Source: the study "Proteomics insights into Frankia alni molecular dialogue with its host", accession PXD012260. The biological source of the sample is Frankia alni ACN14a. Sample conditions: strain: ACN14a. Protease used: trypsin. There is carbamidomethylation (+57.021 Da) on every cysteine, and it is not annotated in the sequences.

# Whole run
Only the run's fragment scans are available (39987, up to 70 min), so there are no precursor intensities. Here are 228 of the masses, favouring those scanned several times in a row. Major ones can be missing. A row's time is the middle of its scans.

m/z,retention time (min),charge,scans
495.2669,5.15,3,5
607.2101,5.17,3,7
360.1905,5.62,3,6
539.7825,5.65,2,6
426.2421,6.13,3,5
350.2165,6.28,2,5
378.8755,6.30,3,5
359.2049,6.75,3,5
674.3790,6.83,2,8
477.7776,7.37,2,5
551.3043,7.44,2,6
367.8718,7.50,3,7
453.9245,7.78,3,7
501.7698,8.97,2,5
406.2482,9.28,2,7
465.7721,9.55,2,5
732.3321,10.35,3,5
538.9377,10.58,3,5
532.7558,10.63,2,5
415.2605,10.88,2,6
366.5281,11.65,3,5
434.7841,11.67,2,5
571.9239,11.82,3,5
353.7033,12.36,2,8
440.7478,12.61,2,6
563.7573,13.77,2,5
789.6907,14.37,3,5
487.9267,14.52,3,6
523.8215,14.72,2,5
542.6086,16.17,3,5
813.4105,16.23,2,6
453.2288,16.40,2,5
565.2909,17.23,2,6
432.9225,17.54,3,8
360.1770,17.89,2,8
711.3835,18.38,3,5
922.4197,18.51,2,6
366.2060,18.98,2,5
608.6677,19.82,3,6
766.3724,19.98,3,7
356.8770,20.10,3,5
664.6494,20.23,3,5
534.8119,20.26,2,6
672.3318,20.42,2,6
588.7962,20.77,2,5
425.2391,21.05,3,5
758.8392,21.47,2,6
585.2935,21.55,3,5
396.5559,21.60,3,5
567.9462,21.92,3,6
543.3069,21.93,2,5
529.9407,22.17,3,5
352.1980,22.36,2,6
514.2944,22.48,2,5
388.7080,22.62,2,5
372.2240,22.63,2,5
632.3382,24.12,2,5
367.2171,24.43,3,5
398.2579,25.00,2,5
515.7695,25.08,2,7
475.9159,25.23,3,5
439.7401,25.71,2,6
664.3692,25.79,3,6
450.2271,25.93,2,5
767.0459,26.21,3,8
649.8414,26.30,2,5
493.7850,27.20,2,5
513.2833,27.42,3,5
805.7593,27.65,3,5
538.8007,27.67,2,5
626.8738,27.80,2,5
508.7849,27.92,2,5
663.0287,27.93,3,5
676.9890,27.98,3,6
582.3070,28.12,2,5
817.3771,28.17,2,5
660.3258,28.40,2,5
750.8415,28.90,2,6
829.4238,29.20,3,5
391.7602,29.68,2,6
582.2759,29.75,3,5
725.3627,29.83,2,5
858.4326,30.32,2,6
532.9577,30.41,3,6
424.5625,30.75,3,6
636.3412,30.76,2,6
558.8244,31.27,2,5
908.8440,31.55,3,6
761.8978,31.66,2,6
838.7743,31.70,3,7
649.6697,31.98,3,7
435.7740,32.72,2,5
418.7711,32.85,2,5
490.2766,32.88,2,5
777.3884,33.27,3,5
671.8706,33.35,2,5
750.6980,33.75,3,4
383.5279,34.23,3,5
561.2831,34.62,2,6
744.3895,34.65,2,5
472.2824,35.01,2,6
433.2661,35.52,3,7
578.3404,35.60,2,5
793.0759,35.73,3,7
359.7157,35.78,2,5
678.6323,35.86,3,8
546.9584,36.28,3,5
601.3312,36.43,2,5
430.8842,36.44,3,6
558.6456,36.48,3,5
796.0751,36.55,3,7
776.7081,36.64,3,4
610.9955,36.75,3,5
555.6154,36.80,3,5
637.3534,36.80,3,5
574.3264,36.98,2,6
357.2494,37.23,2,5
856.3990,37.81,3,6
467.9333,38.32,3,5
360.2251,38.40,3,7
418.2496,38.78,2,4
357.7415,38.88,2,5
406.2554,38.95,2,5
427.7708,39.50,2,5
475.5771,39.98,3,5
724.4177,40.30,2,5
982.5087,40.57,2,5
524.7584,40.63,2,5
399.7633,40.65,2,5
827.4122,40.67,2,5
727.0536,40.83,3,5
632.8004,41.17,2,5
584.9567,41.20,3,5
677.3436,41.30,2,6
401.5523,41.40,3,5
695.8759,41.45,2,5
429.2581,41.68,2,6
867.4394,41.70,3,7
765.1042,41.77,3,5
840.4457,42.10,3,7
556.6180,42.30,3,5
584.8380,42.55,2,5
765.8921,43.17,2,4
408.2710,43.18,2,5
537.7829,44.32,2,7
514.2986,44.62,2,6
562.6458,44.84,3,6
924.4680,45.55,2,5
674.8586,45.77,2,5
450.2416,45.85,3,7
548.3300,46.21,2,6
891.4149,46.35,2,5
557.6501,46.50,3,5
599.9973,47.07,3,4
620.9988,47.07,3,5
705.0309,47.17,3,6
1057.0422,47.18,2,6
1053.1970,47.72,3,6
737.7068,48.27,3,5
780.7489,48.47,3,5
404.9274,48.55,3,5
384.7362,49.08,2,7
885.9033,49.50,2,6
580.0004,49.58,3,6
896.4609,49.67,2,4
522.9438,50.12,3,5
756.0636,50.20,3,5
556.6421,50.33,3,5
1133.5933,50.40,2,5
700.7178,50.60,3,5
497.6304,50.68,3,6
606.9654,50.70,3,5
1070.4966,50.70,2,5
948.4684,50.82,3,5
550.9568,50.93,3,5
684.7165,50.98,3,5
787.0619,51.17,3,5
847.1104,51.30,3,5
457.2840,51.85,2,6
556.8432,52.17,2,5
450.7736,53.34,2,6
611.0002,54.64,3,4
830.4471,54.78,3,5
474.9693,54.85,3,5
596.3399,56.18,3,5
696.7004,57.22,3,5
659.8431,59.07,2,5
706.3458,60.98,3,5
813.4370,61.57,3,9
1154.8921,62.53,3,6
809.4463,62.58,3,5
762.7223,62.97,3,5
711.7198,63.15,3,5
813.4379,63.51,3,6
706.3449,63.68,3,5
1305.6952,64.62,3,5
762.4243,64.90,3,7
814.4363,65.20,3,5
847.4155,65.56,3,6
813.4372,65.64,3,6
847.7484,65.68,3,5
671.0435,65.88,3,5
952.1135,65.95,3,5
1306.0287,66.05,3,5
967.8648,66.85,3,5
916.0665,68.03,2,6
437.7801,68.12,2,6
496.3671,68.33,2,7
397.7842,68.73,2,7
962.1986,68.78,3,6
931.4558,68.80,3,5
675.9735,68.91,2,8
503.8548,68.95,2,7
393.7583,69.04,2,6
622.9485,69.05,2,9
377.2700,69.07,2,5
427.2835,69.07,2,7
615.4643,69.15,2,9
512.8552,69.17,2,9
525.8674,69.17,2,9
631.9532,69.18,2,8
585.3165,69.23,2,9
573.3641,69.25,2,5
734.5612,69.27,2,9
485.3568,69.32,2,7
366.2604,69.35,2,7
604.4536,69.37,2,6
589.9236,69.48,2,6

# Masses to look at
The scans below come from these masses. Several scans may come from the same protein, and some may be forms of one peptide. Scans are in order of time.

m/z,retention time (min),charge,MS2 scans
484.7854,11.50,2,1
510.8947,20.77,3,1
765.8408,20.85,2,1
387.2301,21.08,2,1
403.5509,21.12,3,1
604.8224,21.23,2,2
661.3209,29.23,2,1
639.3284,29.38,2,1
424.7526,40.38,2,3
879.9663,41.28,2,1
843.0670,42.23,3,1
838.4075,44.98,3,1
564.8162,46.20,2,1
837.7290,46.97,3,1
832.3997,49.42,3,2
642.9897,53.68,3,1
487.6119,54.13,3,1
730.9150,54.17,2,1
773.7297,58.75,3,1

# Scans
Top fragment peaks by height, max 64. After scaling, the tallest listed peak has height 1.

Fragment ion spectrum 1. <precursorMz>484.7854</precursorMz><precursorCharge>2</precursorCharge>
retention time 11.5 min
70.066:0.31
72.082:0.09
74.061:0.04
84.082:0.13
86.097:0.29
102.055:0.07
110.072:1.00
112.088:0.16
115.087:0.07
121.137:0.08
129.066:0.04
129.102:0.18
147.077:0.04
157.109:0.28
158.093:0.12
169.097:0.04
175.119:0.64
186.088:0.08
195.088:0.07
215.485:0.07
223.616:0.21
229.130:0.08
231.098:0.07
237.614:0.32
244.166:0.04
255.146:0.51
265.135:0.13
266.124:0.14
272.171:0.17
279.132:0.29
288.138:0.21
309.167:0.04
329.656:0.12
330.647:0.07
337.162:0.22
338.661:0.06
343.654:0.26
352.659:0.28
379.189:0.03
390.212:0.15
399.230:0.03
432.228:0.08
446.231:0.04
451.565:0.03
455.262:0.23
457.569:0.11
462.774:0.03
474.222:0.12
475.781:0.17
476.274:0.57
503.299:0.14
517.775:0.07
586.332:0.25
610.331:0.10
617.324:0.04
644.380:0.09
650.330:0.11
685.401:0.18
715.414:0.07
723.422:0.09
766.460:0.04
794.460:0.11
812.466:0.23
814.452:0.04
Ion assignments:
175.119,y1
644.380,y6
715.414,y7
812.466,y8
255.146,b5 2+
610.331,b6
723.422,b7
794.460,b8
157.109,y1-H2O
158.093,y1-NH3
229.130,y2-NH3
766.460,a8
475.781,precursor-H2O 2+
476.274,precursor-NH3 2+
70.066,imm P
74.061,imm T
86.097,imm L/I
112.088,imm R-NH3
Sequences that fit:
1. RPAPSTLAR (confidence 99%)
Protein: High-affinity branched-chain amino acid transport ATP-binding protein (Partial match) (braG, Q0RSJ9)

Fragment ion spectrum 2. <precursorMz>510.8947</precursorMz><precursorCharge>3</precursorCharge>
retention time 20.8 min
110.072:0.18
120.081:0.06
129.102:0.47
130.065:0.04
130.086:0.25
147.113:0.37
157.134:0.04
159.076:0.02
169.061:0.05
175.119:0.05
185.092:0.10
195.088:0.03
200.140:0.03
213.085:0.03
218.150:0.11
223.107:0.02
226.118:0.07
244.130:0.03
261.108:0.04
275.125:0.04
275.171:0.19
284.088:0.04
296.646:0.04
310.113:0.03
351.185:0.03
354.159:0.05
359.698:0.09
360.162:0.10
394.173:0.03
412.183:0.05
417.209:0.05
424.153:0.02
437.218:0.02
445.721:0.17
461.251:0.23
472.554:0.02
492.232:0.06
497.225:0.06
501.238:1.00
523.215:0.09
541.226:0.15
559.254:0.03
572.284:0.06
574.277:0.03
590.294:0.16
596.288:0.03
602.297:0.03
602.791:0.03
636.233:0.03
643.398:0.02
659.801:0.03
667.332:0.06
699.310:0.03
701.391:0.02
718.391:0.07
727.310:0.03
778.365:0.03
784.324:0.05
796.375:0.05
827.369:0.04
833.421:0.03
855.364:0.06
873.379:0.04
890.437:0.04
Ion assignments:
223.107,y2
360.162,y3
497.225,y4
596.288,y5
667.332,y6
796.375,y7
602.297,y11 2+
659.801,y12 2+
472.554,y13 3+
213.085,b2
636.233,b6
778.365,y7-H2O
699.310,y13-H2O 2+
310.113,b6-NH3 2+
185.092,a2
110.072,imm H
120.081,imm F
Sequences that fit:
1. DPDGHNVEAVHHGF (confidence 99%)
Protein: Glyoxalase family protein (FRAAL1293, Q0RR68)

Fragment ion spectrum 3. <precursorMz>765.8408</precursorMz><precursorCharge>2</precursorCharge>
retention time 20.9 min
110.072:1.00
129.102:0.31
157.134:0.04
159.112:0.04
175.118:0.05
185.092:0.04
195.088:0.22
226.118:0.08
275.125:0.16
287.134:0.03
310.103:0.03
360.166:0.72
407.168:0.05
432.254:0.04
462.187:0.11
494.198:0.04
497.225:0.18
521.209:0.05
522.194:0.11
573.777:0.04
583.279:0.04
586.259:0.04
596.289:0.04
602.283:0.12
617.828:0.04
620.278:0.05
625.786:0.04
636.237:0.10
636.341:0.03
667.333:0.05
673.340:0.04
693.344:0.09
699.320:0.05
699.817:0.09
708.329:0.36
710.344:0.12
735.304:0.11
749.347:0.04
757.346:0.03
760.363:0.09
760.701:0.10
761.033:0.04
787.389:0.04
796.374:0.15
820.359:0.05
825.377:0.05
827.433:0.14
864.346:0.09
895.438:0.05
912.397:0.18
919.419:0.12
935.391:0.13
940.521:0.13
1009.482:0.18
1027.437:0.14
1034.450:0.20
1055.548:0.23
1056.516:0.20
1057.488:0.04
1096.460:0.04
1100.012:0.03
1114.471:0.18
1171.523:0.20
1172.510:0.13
Same neutral mass as scan 2, at another charge and at about the same time. The peaks in common include that scan's b6, y3, y4, y5, y6, y7 and y11 2+.
Ion assignments:
360.166,y3
497.225,y4
596.289,y5
667.333,y6
796.374,y7
895.438,y8
1009.482,y9
573.777,y10 2+
602.283,y11 2+
708.329,y13 2+
522.194,b5
636.237,b6
735.304,b7
864.346,b8
935.391,b9
1034.450,b10
1171.523,b11
586.259,b11 2+
699.320,y13-H2O 2+
699.817,y13-NH3 2+
310.103,b3-H2O
185.092,a2
494.198,a5
195.088,int GH
275.125,int HH
407.168,int PDGH
521.209,int PDGHN
620.278,int PDGHNV
110.072,imm H
Sequences that fit:
1. DPDGHNVEAVHHGF (confidence 99%)
Protein: Glyoxalase family protein (FRAAL1293, Q0RR68)

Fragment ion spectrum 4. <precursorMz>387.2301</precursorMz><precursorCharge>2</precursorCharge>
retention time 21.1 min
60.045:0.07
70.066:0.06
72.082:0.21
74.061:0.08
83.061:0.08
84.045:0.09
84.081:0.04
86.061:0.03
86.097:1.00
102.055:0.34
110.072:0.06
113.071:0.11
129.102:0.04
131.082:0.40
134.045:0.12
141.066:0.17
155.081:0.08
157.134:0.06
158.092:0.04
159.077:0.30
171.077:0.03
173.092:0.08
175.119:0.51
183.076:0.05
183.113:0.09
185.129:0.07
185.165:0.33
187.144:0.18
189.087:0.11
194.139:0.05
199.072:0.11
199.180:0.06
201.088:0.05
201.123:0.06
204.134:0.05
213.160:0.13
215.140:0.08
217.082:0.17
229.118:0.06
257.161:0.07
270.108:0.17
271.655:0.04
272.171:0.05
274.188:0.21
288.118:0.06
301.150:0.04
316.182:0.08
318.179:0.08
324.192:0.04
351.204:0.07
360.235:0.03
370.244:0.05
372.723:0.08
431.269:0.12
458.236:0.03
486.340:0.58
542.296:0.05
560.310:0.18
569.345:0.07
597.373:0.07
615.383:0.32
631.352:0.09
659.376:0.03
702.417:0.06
Ion assignments:
175.119,y1
274.188,y2
486.340,y4
615.383,y5
702.417,y6
159.077,b2
288.118,b3
158.092,y1-NH3
257.161,y2-NH3
370.244,y3-NH3
597.373,y5-H2O
141.066,b2-H2O
270.108,b3-H2O
131.082,a2
185.165,int VL-CO
189.087,int SE-CO
199.072,int SE-H2O
201.123,int EV-CO
213.160,int VL
217.082,int SE
229.118,int EV
60.045,imm S
72.082,imm V
84.045,imm E-H2O
86.097,imm L/I
102.055,imm E
Sequences that fit:
1. ASEVLVR (confidence 99%)
Protein: Oxidoreductase (FRAAL4040, Q0RII6)

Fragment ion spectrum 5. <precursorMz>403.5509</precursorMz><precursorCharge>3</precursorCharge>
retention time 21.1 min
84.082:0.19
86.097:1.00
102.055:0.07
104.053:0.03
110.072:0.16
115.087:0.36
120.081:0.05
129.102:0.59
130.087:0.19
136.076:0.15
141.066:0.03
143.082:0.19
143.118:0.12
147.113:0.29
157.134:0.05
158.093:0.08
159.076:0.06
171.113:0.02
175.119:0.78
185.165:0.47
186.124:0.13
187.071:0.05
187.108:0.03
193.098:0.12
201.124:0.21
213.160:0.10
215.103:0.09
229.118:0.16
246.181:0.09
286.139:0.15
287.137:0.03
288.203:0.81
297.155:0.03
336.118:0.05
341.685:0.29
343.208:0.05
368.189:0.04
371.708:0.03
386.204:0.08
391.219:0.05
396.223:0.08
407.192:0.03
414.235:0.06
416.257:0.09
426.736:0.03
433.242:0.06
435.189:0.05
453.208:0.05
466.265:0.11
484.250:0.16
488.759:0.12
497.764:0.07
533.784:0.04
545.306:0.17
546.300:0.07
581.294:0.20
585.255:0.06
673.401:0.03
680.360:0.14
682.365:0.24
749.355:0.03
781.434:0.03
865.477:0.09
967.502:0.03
Ion assignments:
175.119,y1
416.257,y4
545.306,y5
682.365,y6
341.685,y6 2+
781.434,y7
391.219,y7 2+
426.736,y8 2+
967.502,y9
484.250,y9 2+
533.784,y10 2+
143.082,b2
158.093,y1-NH3
115.087,a2
286.139,int AVD
102.055,imm E
110.072,imm H
Sequences that fit:
1. AAVDAVHEAAVR (confidence 99%)
Protein: Glyoxalase family protein (FRAAL1293, Q0RR68)

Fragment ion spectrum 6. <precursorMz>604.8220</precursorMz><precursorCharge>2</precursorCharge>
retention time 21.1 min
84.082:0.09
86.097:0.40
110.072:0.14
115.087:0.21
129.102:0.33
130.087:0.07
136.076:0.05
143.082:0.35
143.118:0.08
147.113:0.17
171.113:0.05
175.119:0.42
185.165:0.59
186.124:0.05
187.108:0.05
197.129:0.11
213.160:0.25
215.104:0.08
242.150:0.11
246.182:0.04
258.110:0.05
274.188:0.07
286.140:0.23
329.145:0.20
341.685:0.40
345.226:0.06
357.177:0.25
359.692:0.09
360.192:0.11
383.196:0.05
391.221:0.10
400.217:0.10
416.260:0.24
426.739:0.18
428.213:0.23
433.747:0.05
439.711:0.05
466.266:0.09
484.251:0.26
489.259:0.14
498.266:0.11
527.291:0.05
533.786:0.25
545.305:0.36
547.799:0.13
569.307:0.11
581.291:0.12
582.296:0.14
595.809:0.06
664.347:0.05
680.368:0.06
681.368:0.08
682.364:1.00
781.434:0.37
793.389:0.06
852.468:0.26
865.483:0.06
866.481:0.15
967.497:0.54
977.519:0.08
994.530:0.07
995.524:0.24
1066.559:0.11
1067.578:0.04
The same neutral mass as scan 5, in a different charge state and at about the same time. The peaks in common include scan 5's y6, y6 2+, y7, y7 2+, y8 2+, y9, y9 2+ and y10 2+.
Ion assignments:
175.119,y1
274.188,y2
345.226,y3
416.260,y4
545.305,y5
682.364,y6
341.685,y6 2+
781.434,y7
391.221,y7 2+
852.468,y8
426.739,y8 2+
967.497,y9
484.251,y9 2+
1066.559,y10
533.786,y10 2+
569.307,y11 2+
143.082,b2
242.150,b3
357.177,b4
428.213,b5
664.347,b7
793.389,b8
115.087,a2
400.217,a5
143.118,int AV-CO
171.113,int AV
187.108,int VD-CO
215.104,int VD
286.140,int AVD
110.072,imm H
Sequences that fit:
1. AAVDAVHEAAVR (confidence 99%)
Protein: Glyoxalase family protein (FRAAL1293, Q0RR68)

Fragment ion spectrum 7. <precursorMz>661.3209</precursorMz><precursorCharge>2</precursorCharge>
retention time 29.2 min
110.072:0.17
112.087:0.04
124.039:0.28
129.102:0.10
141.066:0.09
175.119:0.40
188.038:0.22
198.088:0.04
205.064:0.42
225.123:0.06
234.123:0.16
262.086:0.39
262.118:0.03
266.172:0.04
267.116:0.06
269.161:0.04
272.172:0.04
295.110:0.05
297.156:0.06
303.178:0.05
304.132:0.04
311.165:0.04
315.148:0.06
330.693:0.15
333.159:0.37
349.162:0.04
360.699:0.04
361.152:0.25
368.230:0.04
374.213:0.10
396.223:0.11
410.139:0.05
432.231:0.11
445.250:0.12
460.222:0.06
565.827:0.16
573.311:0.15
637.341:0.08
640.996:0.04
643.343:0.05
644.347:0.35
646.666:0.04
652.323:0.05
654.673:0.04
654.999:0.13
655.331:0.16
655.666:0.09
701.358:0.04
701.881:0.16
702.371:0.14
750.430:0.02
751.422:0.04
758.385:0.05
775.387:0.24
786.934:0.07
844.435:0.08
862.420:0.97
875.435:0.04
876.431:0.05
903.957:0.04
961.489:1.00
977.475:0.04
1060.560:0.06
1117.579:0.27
Ion assignments:
175.119,y1
303.178,y2
374.213,y3
445.250,y4
573.311,y5
644.347,y6
775.387,y7
862.420,y8
961.489,y9
1060.560,y10
1117.579,y11
205.064,b2
262.086,b3
361.152,b4
460.222,b5
141.066,b2-CH4SO
198.088,b3-CH4SO
297.156,b4-CH4SO
396.223,b5-CH4SO
333.159,a4
432.231,a5
304.132,int M[Oxidation]GV
112.087,imm R-NH3
Sequences that fit:
1. GM[Oxidation]GVVSMAQAAQR (confidence 99%)
Protein: Oxidoreductase (FRAAL4040, Q0RII6)

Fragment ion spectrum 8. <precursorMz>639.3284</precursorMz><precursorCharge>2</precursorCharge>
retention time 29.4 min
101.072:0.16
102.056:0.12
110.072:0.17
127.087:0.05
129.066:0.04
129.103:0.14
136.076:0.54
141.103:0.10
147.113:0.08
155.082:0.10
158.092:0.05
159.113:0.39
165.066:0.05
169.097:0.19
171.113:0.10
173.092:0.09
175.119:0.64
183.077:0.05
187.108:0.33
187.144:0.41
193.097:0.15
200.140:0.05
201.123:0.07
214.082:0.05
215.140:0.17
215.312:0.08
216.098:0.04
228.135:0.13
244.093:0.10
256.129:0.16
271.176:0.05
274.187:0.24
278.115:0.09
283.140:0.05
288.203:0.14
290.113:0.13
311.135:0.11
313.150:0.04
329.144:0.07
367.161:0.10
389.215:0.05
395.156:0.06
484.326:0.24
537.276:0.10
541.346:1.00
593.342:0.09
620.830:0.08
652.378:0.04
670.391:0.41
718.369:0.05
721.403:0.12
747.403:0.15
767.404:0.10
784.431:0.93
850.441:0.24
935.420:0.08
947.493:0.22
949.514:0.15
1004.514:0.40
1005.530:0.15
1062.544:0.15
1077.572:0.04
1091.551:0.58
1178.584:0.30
Ion assignments:
175.119,y1
288.203,y2
484.326,y4
541.346,y5
670.391,y6
784.431,y7
947.493,y8
1004.514,y9
1091.551,y10
1178.584,y11
187.108,b2
158.092,y1-NH3
271.176,y2-NH3
652.378,y6-H2O
767.404,y7-NH3
537.276,y10-H2O 2+
169.097,b2-H2O
256.129,b3-H2O
313.150,b4-H2O
159.113,a2
127.087,int GP-CO
155.082,int GP
216.098,int NE-CO
244.093,int NE
278.115,int YN
395.156,int SSGY
102.056,imm E
136.076,imm Y
Sequences that fit:
1. VSSGYNEGPVLR (confidence 99%)
Protein: High-affinity branched-chain amino acid transport ATP-binding protein (Partial match) (braG, Q0RSJ9)

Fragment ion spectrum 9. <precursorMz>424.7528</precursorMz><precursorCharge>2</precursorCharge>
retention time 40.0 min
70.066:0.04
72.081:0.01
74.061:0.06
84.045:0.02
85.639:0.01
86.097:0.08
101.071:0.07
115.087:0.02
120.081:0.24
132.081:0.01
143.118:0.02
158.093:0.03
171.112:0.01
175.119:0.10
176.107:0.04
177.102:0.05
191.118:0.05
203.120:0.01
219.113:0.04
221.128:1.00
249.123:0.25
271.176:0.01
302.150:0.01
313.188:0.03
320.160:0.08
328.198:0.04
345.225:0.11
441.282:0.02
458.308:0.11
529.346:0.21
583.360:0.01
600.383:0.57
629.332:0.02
Ion assignments:
175.119,y1
345.225,y3
458.308,y4
529.346,y5
600.383,y6
249.123,b2
320.160,b3
158.093,y1-NH3
271.176,y2-NH3
328.198,y3-NH3
441.282,y4-NH3
583.360,y6-NH3
302.150,b3-H2O
74.061,a1
221.128,a2
143.118,int IG-CO
171.112,int IG
191.118,int FA-CO
219.113,int FA
313.188,int AAIG
86.097,imm L/I
120.081,imm F
Sequences that fit:
1. TFAAIGIR (confidence 99%)
Protein: Glyoxalase family protein (FRAAL1293, Q0RR68)

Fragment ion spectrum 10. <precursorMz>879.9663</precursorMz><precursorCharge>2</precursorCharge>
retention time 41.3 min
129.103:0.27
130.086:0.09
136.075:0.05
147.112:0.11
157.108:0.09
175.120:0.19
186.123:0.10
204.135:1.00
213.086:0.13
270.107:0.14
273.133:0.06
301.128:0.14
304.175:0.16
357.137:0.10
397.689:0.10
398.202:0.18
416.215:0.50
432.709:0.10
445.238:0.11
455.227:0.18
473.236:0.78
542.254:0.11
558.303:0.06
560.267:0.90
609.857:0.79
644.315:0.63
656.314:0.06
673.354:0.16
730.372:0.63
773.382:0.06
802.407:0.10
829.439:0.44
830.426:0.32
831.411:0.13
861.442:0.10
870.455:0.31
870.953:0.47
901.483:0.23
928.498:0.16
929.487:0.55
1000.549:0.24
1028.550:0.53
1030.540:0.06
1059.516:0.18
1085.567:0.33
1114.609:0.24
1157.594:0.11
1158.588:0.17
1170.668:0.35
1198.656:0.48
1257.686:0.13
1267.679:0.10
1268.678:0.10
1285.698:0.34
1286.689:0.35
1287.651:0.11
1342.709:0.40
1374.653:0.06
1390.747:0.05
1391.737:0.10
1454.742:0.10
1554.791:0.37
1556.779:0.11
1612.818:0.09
Ion assignments:
147.112,y1
204.135,y2
416.215,y4
473.236,y5
560.267,y6
673.354,y7
730.372,y8
829.439,y9
928.498,y10
1114.609,y12
1454.742,y16
304.175,b2
644.315,b6
830.426,b8
929.487,b9
1028.550,b10
1085.567,b11
1198.656,b12
1285.698,b13
1342.709,b14
1554.791,b16
129.103,y1-H2O
130.086,y1-NH3
186.123,y2-H2O
398.202,y4-H2O
455.227,y5-H2O
542.254,y6-H2O
656.314,y7-NH3
1267.679,b13-H2O
1268.678,b13-NH3
901.483,a9
1170.668,a12
1257.686,a13
870.455,precursor-H2O 2+
870.953,precursor-NH3 2+
213.086,int PD
270.107,int GPD
357.137,int SGPD
Sequences that fit:
1. RFPAGDSVVVGLSGPDGK as its M+1 isotope (confidence 99%)
Protein: Glyoxalase family protein (FRAAL1293, Q0RR68)

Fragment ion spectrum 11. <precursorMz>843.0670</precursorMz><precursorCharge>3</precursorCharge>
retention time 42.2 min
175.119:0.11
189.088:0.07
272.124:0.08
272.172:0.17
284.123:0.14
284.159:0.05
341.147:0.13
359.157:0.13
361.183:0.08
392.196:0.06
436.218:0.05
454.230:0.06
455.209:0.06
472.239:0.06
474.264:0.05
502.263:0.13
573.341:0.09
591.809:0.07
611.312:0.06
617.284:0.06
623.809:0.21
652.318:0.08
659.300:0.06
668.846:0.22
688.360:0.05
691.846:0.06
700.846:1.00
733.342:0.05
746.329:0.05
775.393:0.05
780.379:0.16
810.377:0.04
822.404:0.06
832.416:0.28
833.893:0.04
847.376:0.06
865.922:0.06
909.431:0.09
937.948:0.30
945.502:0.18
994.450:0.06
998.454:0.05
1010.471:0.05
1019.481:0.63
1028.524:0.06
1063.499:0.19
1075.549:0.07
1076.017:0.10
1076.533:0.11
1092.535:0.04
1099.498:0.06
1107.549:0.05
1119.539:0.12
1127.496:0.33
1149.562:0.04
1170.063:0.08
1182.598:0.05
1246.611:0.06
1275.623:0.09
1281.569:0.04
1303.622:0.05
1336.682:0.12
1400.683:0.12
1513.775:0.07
Ion assignments:
175.119,y1
361.183,y3
474.264,y4
573.341,y5
688.360,y6
775.393,y7
832.416,y8
945.502,y9
1092.535,y10
1149.562,y11
1246.611,y12
623.809,y12 2+
1303.622,y13
652.318,y13 2+
1400.683,y14
700.846,y14 2+
455.209,b4
659.300,b6
998.454,b10
1127.496,b11
1281.569,b13
591.809,y12-CH4SO 2+
1336.682,y14-CH4SO
668.846,y14-CH4SO 2+
691.846,y14-H2O 2+
833.893,y17-NH3 2+
780.379,b8-CH4SO
1063.499,b11-CH4SO
1099.498,a11
284.123,int PGE
341.147,int GEPG
359.157,int GSDV
Sequences that fit:
1. AM[Oxidation]VHGFGQPGEPGPGM[Oxidation]LGSDVIGER (confidence 90%)
Protein: Oxidoreductase (FRAAL4040, Q0RII6)
Further peaks fit a co-eluting peptide: STTSIYGSSPRDPALFTEDTEPR (3+, m/z 843.07): b2 189.088, y2 272.172, y4 502.263, y6 746.329, y7 847.376, y8 994.450, y11 1275.623

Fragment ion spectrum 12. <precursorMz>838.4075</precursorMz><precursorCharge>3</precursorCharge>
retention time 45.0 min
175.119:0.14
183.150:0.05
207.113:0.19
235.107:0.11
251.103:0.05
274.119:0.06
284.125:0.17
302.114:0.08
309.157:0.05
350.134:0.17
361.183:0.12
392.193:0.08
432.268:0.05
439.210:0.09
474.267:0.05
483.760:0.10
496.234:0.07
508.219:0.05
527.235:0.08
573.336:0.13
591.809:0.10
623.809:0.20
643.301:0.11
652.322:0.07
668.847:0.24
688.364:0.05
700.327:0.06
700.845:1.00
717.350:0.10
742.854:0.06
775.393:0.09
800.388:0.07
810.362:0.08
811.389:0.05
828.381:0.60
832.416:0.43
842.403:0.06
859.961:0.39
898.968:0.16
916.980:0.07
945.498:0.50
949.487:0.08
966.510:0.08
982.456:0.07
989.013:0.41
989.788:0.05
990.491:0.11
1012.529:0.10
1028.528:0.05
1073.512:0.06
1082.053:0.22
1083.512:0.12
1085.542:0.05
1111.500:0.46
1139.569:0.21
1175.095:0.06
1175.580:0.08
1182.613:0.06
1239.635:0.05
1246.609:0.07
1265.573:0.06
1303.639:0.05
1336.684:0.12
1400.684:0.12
Ion assignments:
175.119,y1
361.183,y3
474.267,y4
573.336,y5
688.364,y6
775.393,y7
832.416,y8
945.498,y9
1246.609,y12
623.809,y12 2+
1303.639,y13
652.322,y13 2+
1400.684,y14
700.845,y14 2+
842.403,y17 2+
439.210,b4
496.234,b5
643.301,b6
700.327,b7
828.381,b8
982.456,b10
1111.500,b11
1265.573,b13
1182.613,y12-CH4SO
591.809,y12-CH4SO 2+
1239.635,y13-CH4SO
1336.684,y14-CH4SO
668.847,y14-CH4SO 2+
800.388,a8
284.125,int PGE
302.114,int PGM[Oxidation]
309.157,int PGPG
Sequences that fit:
1. AMVHGFGQPGEPGPGM[Oxidation]LGSDVIGER as its M+2 isotope (confidence 85%)
2. AMVHGFGQPGEPGP[Oxidation]GMLGSDVIGER as its M+2 isotope (confidence 5%)
The doubt is over which residue is modified.
Protein: Oxidoreductase (FRAAL4040, Q0RII6)

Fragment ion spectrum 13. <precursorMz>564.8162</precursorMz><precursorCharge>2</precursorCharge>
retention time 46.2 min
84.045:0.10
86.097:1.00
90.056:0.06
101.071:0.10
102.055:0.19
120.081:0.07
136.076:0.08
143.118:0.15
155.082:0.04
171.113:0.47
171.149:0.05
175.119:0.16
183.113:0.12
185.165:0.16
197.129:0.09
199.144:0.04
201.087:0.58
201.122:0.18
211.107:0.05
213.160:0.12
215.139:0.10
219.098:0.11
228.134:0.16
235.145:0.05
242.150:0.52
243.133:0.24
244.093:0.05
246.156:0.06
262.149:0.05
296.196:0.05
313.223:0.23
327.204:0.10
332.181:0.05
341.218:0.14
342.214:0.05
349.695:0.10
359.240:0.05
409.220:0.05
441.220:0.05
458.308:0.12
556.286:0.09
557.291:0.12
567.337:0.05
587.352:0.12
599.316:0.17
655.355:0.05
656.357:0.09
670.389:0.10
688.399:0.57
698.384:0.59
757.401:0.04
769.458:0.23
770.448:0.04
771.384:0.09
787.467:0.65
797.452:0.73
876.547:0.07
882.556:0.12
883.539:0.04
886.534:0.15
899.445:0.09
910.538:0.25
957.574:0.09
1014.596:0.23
Ion assignments:
90.056,y1
219.098,y2
332.181,y3
599.316,b5
698.384,b6
349.695,b6 2+
797.452,b7
910.538,b8
201.087,y2-H2O
102.055,a1
670.389,a6
769.458,a7
84.045,imm E-H2O
86.097,imm L/I
Sequences that fit:
1. ERDVVVVLEA (confidence 98%)
Protein: Oxidoreductase (FRAAL4040, Q0RII6)
Further peaks fit a co-eluting peptide: IGAVVTEVLAR (2+, m/z 564.34): b2 171.113, y1 175.119, b3 242.150, y2 246.156, b4 341.218, y3 359.240, y4 458.308, y5 587.352, y6 688.399, y7 787.467, y8 886.534, y9 957.574, y10 1014.596

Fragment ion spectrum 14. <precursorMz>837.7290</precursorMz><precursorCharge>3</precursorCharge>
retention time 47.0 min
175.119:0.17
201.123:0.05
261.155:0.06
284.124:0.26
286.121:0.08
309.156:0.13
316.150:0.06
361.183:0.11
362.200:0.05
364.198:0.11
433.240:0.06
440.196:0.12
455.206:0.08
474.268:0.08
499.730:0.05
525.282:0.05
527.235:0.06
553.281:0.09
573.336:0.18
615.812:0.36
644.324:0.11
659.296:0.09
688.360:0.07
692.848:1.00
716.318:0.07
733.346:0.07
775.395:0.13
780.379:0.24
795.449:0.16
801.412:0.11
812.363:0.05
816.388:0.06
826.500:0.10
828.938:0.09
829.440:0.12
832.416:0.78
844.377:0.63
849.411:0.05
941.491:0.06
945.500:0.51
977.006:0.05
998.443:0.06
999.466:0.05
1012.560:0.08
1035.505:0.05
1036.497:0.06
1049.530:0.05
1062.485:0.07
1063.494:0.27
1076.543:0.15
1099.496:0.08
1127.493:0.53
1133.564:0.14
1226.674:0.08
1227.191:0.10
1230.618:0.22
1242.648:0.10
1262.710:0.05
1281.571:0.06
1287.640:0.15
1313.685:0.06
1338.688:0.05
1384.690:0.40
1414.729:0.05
Relative to scan 11, the neutral mass is about 16.01 Da lighter. Recurring here: that scan's y1, y3, y4, y5, y6, y7, y8 and y9. Moved by the same mass, divided by the ion's charge: scan 11's y10 to 1076.543, y11 to 1133.564, y12 to 1230.618, y12 2+ to 615.812, y13 2+ to 644.324.
Ion assignments:
175.119,y1
361.183,y3
474.268,y4
573.336,y5
688.360,y6
775.395,y7
832.416,y8
945.500,y9
1076.543,y10
1133.564,y11
1230.618,y12
615.812,y12 2+
1287.640,y13
644.324,y13 2+
1384.690,y14
692.848,y14 2+
455.206,b4
659.296,b6
716.318,b7
844.377,b8
998.443,b10
499.730,b10 2+
1127.493,b11
1281.571,b13
780.379,b8-CH4SO
1063.494,b11-CH4SO
816.388,a8
1099.496,a11
284.124,int PGE
286.121,int PGM
309.156,int PGPG
440.196,int PGPGM
553.281,int PGPGML
Sequences that fit:
1. AM[Oxidation]VHGFGQPGEPGPGMLGSDVIGER (confidence 99%)
Protein: Oxidoreductase (FRAAL4040, Q0RII6)
Further peaks fit a co-eluting peptide: RSELVQIWTEATNK (2+, m/z 837.95): y2 261.155, y4 433.240, y7 849.411, b8 1012.560, b10 1242.648, b11 1313.685, b12 1414.729

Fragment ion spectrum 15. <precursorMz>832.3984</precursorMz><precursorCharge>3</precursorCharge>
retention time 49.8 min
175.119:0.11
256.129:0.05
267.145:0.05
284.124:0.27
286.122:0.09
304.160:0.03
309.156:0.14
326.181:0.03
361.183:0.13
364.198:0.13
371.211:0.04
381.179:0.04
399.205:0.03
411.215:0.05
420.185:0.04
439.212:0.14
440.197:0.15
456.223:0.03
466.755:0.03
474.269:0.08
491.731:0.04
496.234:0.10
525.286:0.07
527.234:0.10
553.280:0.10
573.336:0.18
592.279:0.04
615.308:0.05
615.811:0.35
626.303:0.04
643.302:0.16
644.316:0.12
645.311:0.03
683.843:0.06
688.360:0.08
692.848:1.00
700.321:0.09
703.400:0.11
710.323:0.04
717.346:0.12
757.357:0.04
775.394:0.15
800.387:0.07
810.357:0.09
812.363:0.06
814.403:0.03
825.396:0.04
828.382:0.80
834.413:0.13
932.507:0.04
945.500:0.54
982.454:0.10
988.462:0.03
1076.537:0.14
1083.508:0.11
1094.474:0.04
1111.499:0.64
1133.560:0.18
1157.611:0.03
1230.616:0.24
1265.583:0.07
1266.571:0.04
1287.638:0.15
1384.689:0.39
Against scan 14, the neutral mass is about 15.99 Da lighter. Shared peaks include that scan's y10, y11, y12, y12 2+, y13, y13 2+, y14 and y14 2+. Shifted by that mass: that scan's b4 to 439.212, b6 to 643.302, b7 to 700.321, b8 to 828.382, b10 to 982.454.
Ion assignments:
175.119,y1
304.160,y2
361.183,y3
474.269,y4
573.336,y5
688.360,y6
775.394,y7
945.500,y9
1076.537,y10
1133.560,y11
1230.616,y12
615.811,y12 2+
1287.638,y13
644.316,y13 2+
1384.689,y14
692.848,y14 2+
834.413,y17 2+
439.212,b4
496.234,b5
643.302,b6
700.321,b7
828.382,b8
982.454,b10
491.731,b10 2+
1111.499,b11
1265.583,b13
710.323,b15 2+
814.403,y8-H2O
683.843,y14-H2O 2+
825.396,y17-H2O 2+
1094.474,b11-NH3
411.215,a4
615.308,a6
800.387,a8
1083.508,a11
284.124,int PGE
286.122,int PGM
309.156,int PGPG
381.179,int PGEP
399.205,int PGML
440.197,int PGPGM
553.280,int PGPGML
Sequences that fit:
1. AMVHGFGQPGEPGPGMLGSDVIGER (confidence 99%)
Protein: Oxidoreductase (FRAAL4040, Q0RII6)

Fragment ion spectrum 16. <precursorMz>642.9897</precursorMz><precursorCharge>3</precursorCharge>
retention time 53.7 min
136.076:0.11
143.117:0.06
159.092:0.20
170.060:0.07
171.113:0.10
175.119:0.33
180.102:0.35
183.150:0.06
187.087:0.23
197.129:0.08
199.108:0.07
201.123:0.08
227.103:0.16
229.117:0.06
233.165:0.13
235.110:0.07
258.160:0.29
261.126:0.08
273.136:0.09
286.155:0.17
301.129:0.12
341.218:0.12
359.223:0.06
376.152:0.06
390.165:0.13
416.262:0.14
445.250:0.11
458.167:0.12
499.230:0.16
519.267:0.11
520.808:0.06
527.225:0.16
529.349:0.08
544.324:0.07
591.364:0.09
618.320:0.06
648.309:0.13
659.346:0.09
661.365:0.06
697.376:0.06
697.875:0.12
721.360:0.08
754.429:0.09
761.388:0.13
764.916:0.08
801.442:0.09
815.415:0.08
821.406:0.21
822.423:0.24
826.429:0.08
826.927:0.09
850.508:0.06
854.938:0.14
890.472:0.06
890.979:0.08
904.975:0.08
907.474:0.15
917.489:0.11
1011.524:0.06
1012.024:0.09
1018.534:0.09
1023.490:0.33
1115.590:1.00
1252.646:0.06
Ion assignments:
175.119,y1
591.364,y5
754.429,y6
917.489,y7
1018.534,y8
1115.590,y9
1252.646,y10
821.406,y13 2+
286.155,b2
618.320,y10-NH3 2+
258.160,a2
390.165,int PEY
499.230,int YHPT
527.225,int PEYH
136.076,imm Y
159.092,imm W
Sequences that fit:
1. VWPEYHPTYYGVFLR (confidence 98%)
Protein: Glyoxalase family protein (FRAAL1293, Q0RR68)

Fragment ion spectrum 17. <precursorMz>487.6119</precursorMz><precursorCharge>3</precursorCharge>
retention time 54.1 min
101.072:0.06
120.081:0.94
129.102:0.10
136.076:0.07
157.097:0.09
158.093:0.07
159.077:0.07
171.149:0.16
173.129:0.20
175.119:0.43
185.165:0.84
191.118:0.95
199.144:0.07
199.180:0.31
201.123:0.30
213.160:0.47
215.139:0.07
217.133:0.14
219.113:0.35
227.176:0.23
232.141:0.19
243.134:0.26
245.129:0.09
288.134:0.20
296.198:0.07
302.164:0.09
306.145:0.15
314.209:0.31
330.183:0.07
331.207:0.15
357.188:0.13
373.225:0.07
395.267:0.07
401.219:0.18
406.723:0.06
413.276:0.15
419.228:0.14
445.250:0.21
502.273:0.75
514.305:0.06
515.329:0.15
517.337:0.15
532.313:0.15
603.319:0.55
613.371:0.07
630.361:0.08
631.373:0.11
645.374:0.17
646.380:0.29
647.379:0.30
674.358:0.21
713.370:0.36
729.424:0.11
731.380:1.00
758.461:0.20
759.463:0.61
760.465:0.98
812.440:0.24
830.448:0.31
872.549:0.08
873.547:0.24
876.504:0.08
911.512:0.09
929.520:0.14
Ion assignments:
175.119,y1
232.141,y2
331.207,y3
445.250,y4
502.273,y5
603.319,y6
302.164,y6 2+
674.358,y7
731.380,y8
830.448,y9
929.520,y10
219.113,b2
306.145,b3
419.228,b4
532.313,b5
158.093,y1-NH3
713.370,y8-H2O
357.188,y8-H2O 2+
812.440,y9-H2O
406.723,y9-H2O 2+
911.512,y10-H2O
288.134,b3-H2O
401.219,b4-H2O
514.305,b5-H2O
613.371,b6-H2O
191.118,a2
129.102,int VG-CO
157.097,int VG
159.077,int TG
171.149,int VV-CO
173.129,int SL-CO
185.165,int IV-CO
199.144,int VV
199.180,int LI-CO
201.123,int SL
213.160,int IV
227.176,int LI
296.198,int SLI-H2O
314.209,int SLI
413.276,int SLIV
120.081,imm F
Sequences that fit:
1. AFSLIVVGATGNVGR (confidence 99%)
Protein: Oxidoreductase (FRAAL4040, Q0RII6)

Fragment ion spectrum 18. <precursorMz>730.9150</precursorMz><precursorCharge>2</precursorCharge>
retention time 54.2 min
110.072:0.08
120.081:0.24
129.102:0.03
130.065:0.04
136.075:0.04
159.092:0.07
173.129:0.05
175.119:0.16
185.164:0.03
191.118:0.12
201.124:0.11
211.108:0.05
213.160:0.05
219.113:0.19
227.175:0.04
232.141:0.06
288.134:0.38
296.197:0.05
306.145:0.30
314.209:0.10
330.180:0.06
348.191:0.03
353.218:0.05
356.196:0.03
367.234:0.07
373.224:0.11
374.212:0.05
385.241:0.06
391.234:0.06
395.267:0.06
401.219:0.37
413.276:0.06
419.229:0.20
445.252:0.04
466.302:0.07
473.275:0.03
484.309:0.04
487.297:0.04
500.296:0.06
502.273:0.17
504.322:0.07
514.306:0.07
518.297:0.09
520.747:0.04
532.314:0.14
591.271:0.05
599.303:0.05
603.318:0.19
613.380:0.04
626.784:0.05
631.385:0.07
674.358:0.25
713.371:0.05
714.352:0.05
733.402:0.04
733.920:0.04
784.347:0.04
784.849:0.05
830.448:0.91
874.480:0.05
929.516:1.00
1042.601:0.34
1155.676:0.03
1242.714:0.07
The same neutral mass as scan 17, in a different charge state and at about the same time. The peaks in common include scan 17's y1, y2, y4, y5, y6, y7, y9 and y10.
Ion assignments:
175.119,y1
232.141,y2
445.252,y4
502.273,y5
603.318,y6
674.358,y7
830.448,y9
929.516,y10
1042.601,y11
1155.676,y12
1242.714,y13
219.113,b2
306.145,b3
419.229,b4
532.314,b5
631.385,b6
713.371,y8-H2O
714.352,y8-NH3
288.134,b3-H2O
401.219,b4-H2O
514.306,b5-H2O
191.118,a2
391.234,a4
504.322,a5
173.129,int SL-CO
185.164,int IV-CO
201.124,int SL
213.160,int IV
227.175,int LI
296.197,int SLI-H2O
314.209,int SLI
330.180,int FSL-H2O
348.191,int FSL
413.276,int SLIV
120.081,imm F
Sequences that fit:
1. AFSLIVVGATGNVGR (confidence 99%)
Protein: Oxidoreductase (FRAAL4040, Q0RII6)

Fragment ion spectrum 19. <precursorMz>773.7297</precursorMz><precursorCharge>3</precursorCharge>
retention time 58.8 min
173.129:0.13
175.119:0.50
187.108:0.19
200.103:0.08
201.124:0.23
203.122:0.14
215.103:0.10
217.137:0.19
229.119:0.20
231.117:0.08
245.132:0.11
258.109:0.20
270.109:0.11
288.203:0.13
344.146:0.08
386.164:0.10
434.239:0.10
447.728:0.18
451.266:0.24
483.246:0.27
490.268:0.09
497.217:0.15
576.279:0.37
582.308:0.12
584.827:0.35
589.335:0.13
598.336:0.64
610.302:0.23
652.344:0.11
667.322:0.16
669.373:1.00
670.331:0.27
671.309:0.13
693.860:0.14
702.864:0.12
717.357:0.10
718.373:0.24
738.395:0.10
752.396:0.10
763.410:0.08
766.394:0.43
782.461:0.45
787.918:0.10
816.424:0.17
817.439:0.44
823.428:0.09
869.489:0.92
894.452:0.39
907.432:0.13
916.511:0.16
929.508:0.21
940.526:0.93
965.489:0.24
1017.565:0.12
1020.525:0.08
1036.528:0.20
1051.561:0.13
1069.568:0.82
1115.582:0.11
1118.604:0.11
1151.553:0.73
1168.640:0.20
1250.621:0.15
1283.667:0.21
Ion assignments:
175.119,y1
288.203,y2
451.266,y3
598.336,y4
669.373,y5
782.461,y6
869.489,y7
940.526,y8
1069.568,y9
1168.640,y10
584.827,y10 2+
1283.667,y11
245.132,b2
497.217,b4
610.302,b5
667.322,b6
766.394,b7
894.452,b8
447.728,b8 2+
965.489,b9
483.246,b9 2+
1036.528,b10
1151.553,b11
576.279,b11 2+
1250.621,b12
434.239,y3-NH3
652.344,y5-NH3
1051.561,y9-H2O
217.137,a2
582.308,a5
738.395,a7
173.129,int SL-CO
187.108,int DV-CO
200.103,int QA
201.124,int SL
215.103,int DV
229.119,int LD
258.109,int AAD
344.146,int DVE
Sequences that fit:
1. MLDHIGVQAADVEASLAFYLR (confidence 99%)
Protein: Glyoxalase family protein (FRAAL1293, Q0RR68)

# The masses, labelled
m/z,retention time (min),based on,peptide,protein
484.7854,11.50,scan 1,RPAPSTLAR,braG
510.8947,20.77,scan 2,DPDGHNVEAVHHGF,Glyoxalase family protein (Q0RR68)
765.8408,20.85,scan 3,DPDGHNVEAVHHGF,Glyoxalase family protein (Q0RR68)
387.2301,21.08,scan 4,ASEVLVR,Oxidoreductase (Q0RII6)
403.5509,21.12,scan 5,AAVDAVHEAAVR,Glyoxalase family protein (Q0RR68)
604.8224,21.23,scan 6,AAVDAVHEAAVR,Glyoxalase family protein (Q0RR68)
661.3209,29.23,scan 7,GM[Oxidation]GVVSMAQAAQR,Oxidoreductase (Q0RII6)
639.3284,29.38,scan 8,VSSGYNEGPVLR,braG
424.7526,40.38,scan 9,TFAAIGIR,Glyoxalase family protein (Q0RR68)
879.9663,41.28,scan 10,RFPAGDSVVVGLSGPDGK as its M+1 isotope,Glyoxalase family protein (Q0RR68)
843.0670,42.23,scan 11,AM[Oxidation]VHGFGQPGEPGPGM[Oxidation]LGSDVIGER,Oxidoreductase (Q0RII6)
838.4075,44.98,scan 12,AMVHGFGQPGEPGPGM[Oxidation]LGSDVIGER as its M+2 isotope (site uncertain),Oxidoreductase (Q0RII6)
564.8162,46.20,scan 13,ERDVVVVLEA,Oxidoreductase (Q0RII6)
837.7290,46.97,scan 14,AM[Oxidation]VHGFGQPGEPGPGMLGSDVIGER,Oxidoreductase (Q0RII6)
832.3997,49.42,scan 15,AMVHGFGQPGEPGPGMLGSDVIGER,Oxidoreductase (Q0RII6)
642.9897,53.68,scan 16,VWPEYHPTYYGVFLR,Glyoxalase family protein (Q0RR68)
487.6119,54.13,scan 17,AFSLIVVGATGNVGR,Oxidoreductase (Q0RII6)
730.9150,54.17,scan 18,AFSLIVVGATGNVGR,Oxidoreductase (Q0RII6)
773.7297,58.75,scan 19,MLDHIGVQAADVEASLAFYLR,Glyoxalase family protein (Q0RR68)

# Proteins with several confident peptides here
- Scans 1 and 8: 2 peptides of High-affinity branched-chain amino acid transport ATP-binding protein (Partial match) (braG, Q0RSJ9). These scans cover residues 314-325 and 374-382 of its 548 residues.
- Scans 2, 3, 5, 6, 9, 10, 16 and 19: 6 peptides of Glyoxalase family protein (FRAAL1293, Q0RR68). These scans cover residues 1-29, 33-50, 76-87 and 98-126 of its 126 residues.
- Scans 4, 7, 11, 12, 13, 14, 15, 17 and 18: 5 peptides of Oxidoreductase (FRAAL4040, Q0RII6). These scans cover residues 2-16, 140-152, 164-170, 176-200 and 210-219 of its 219 residues.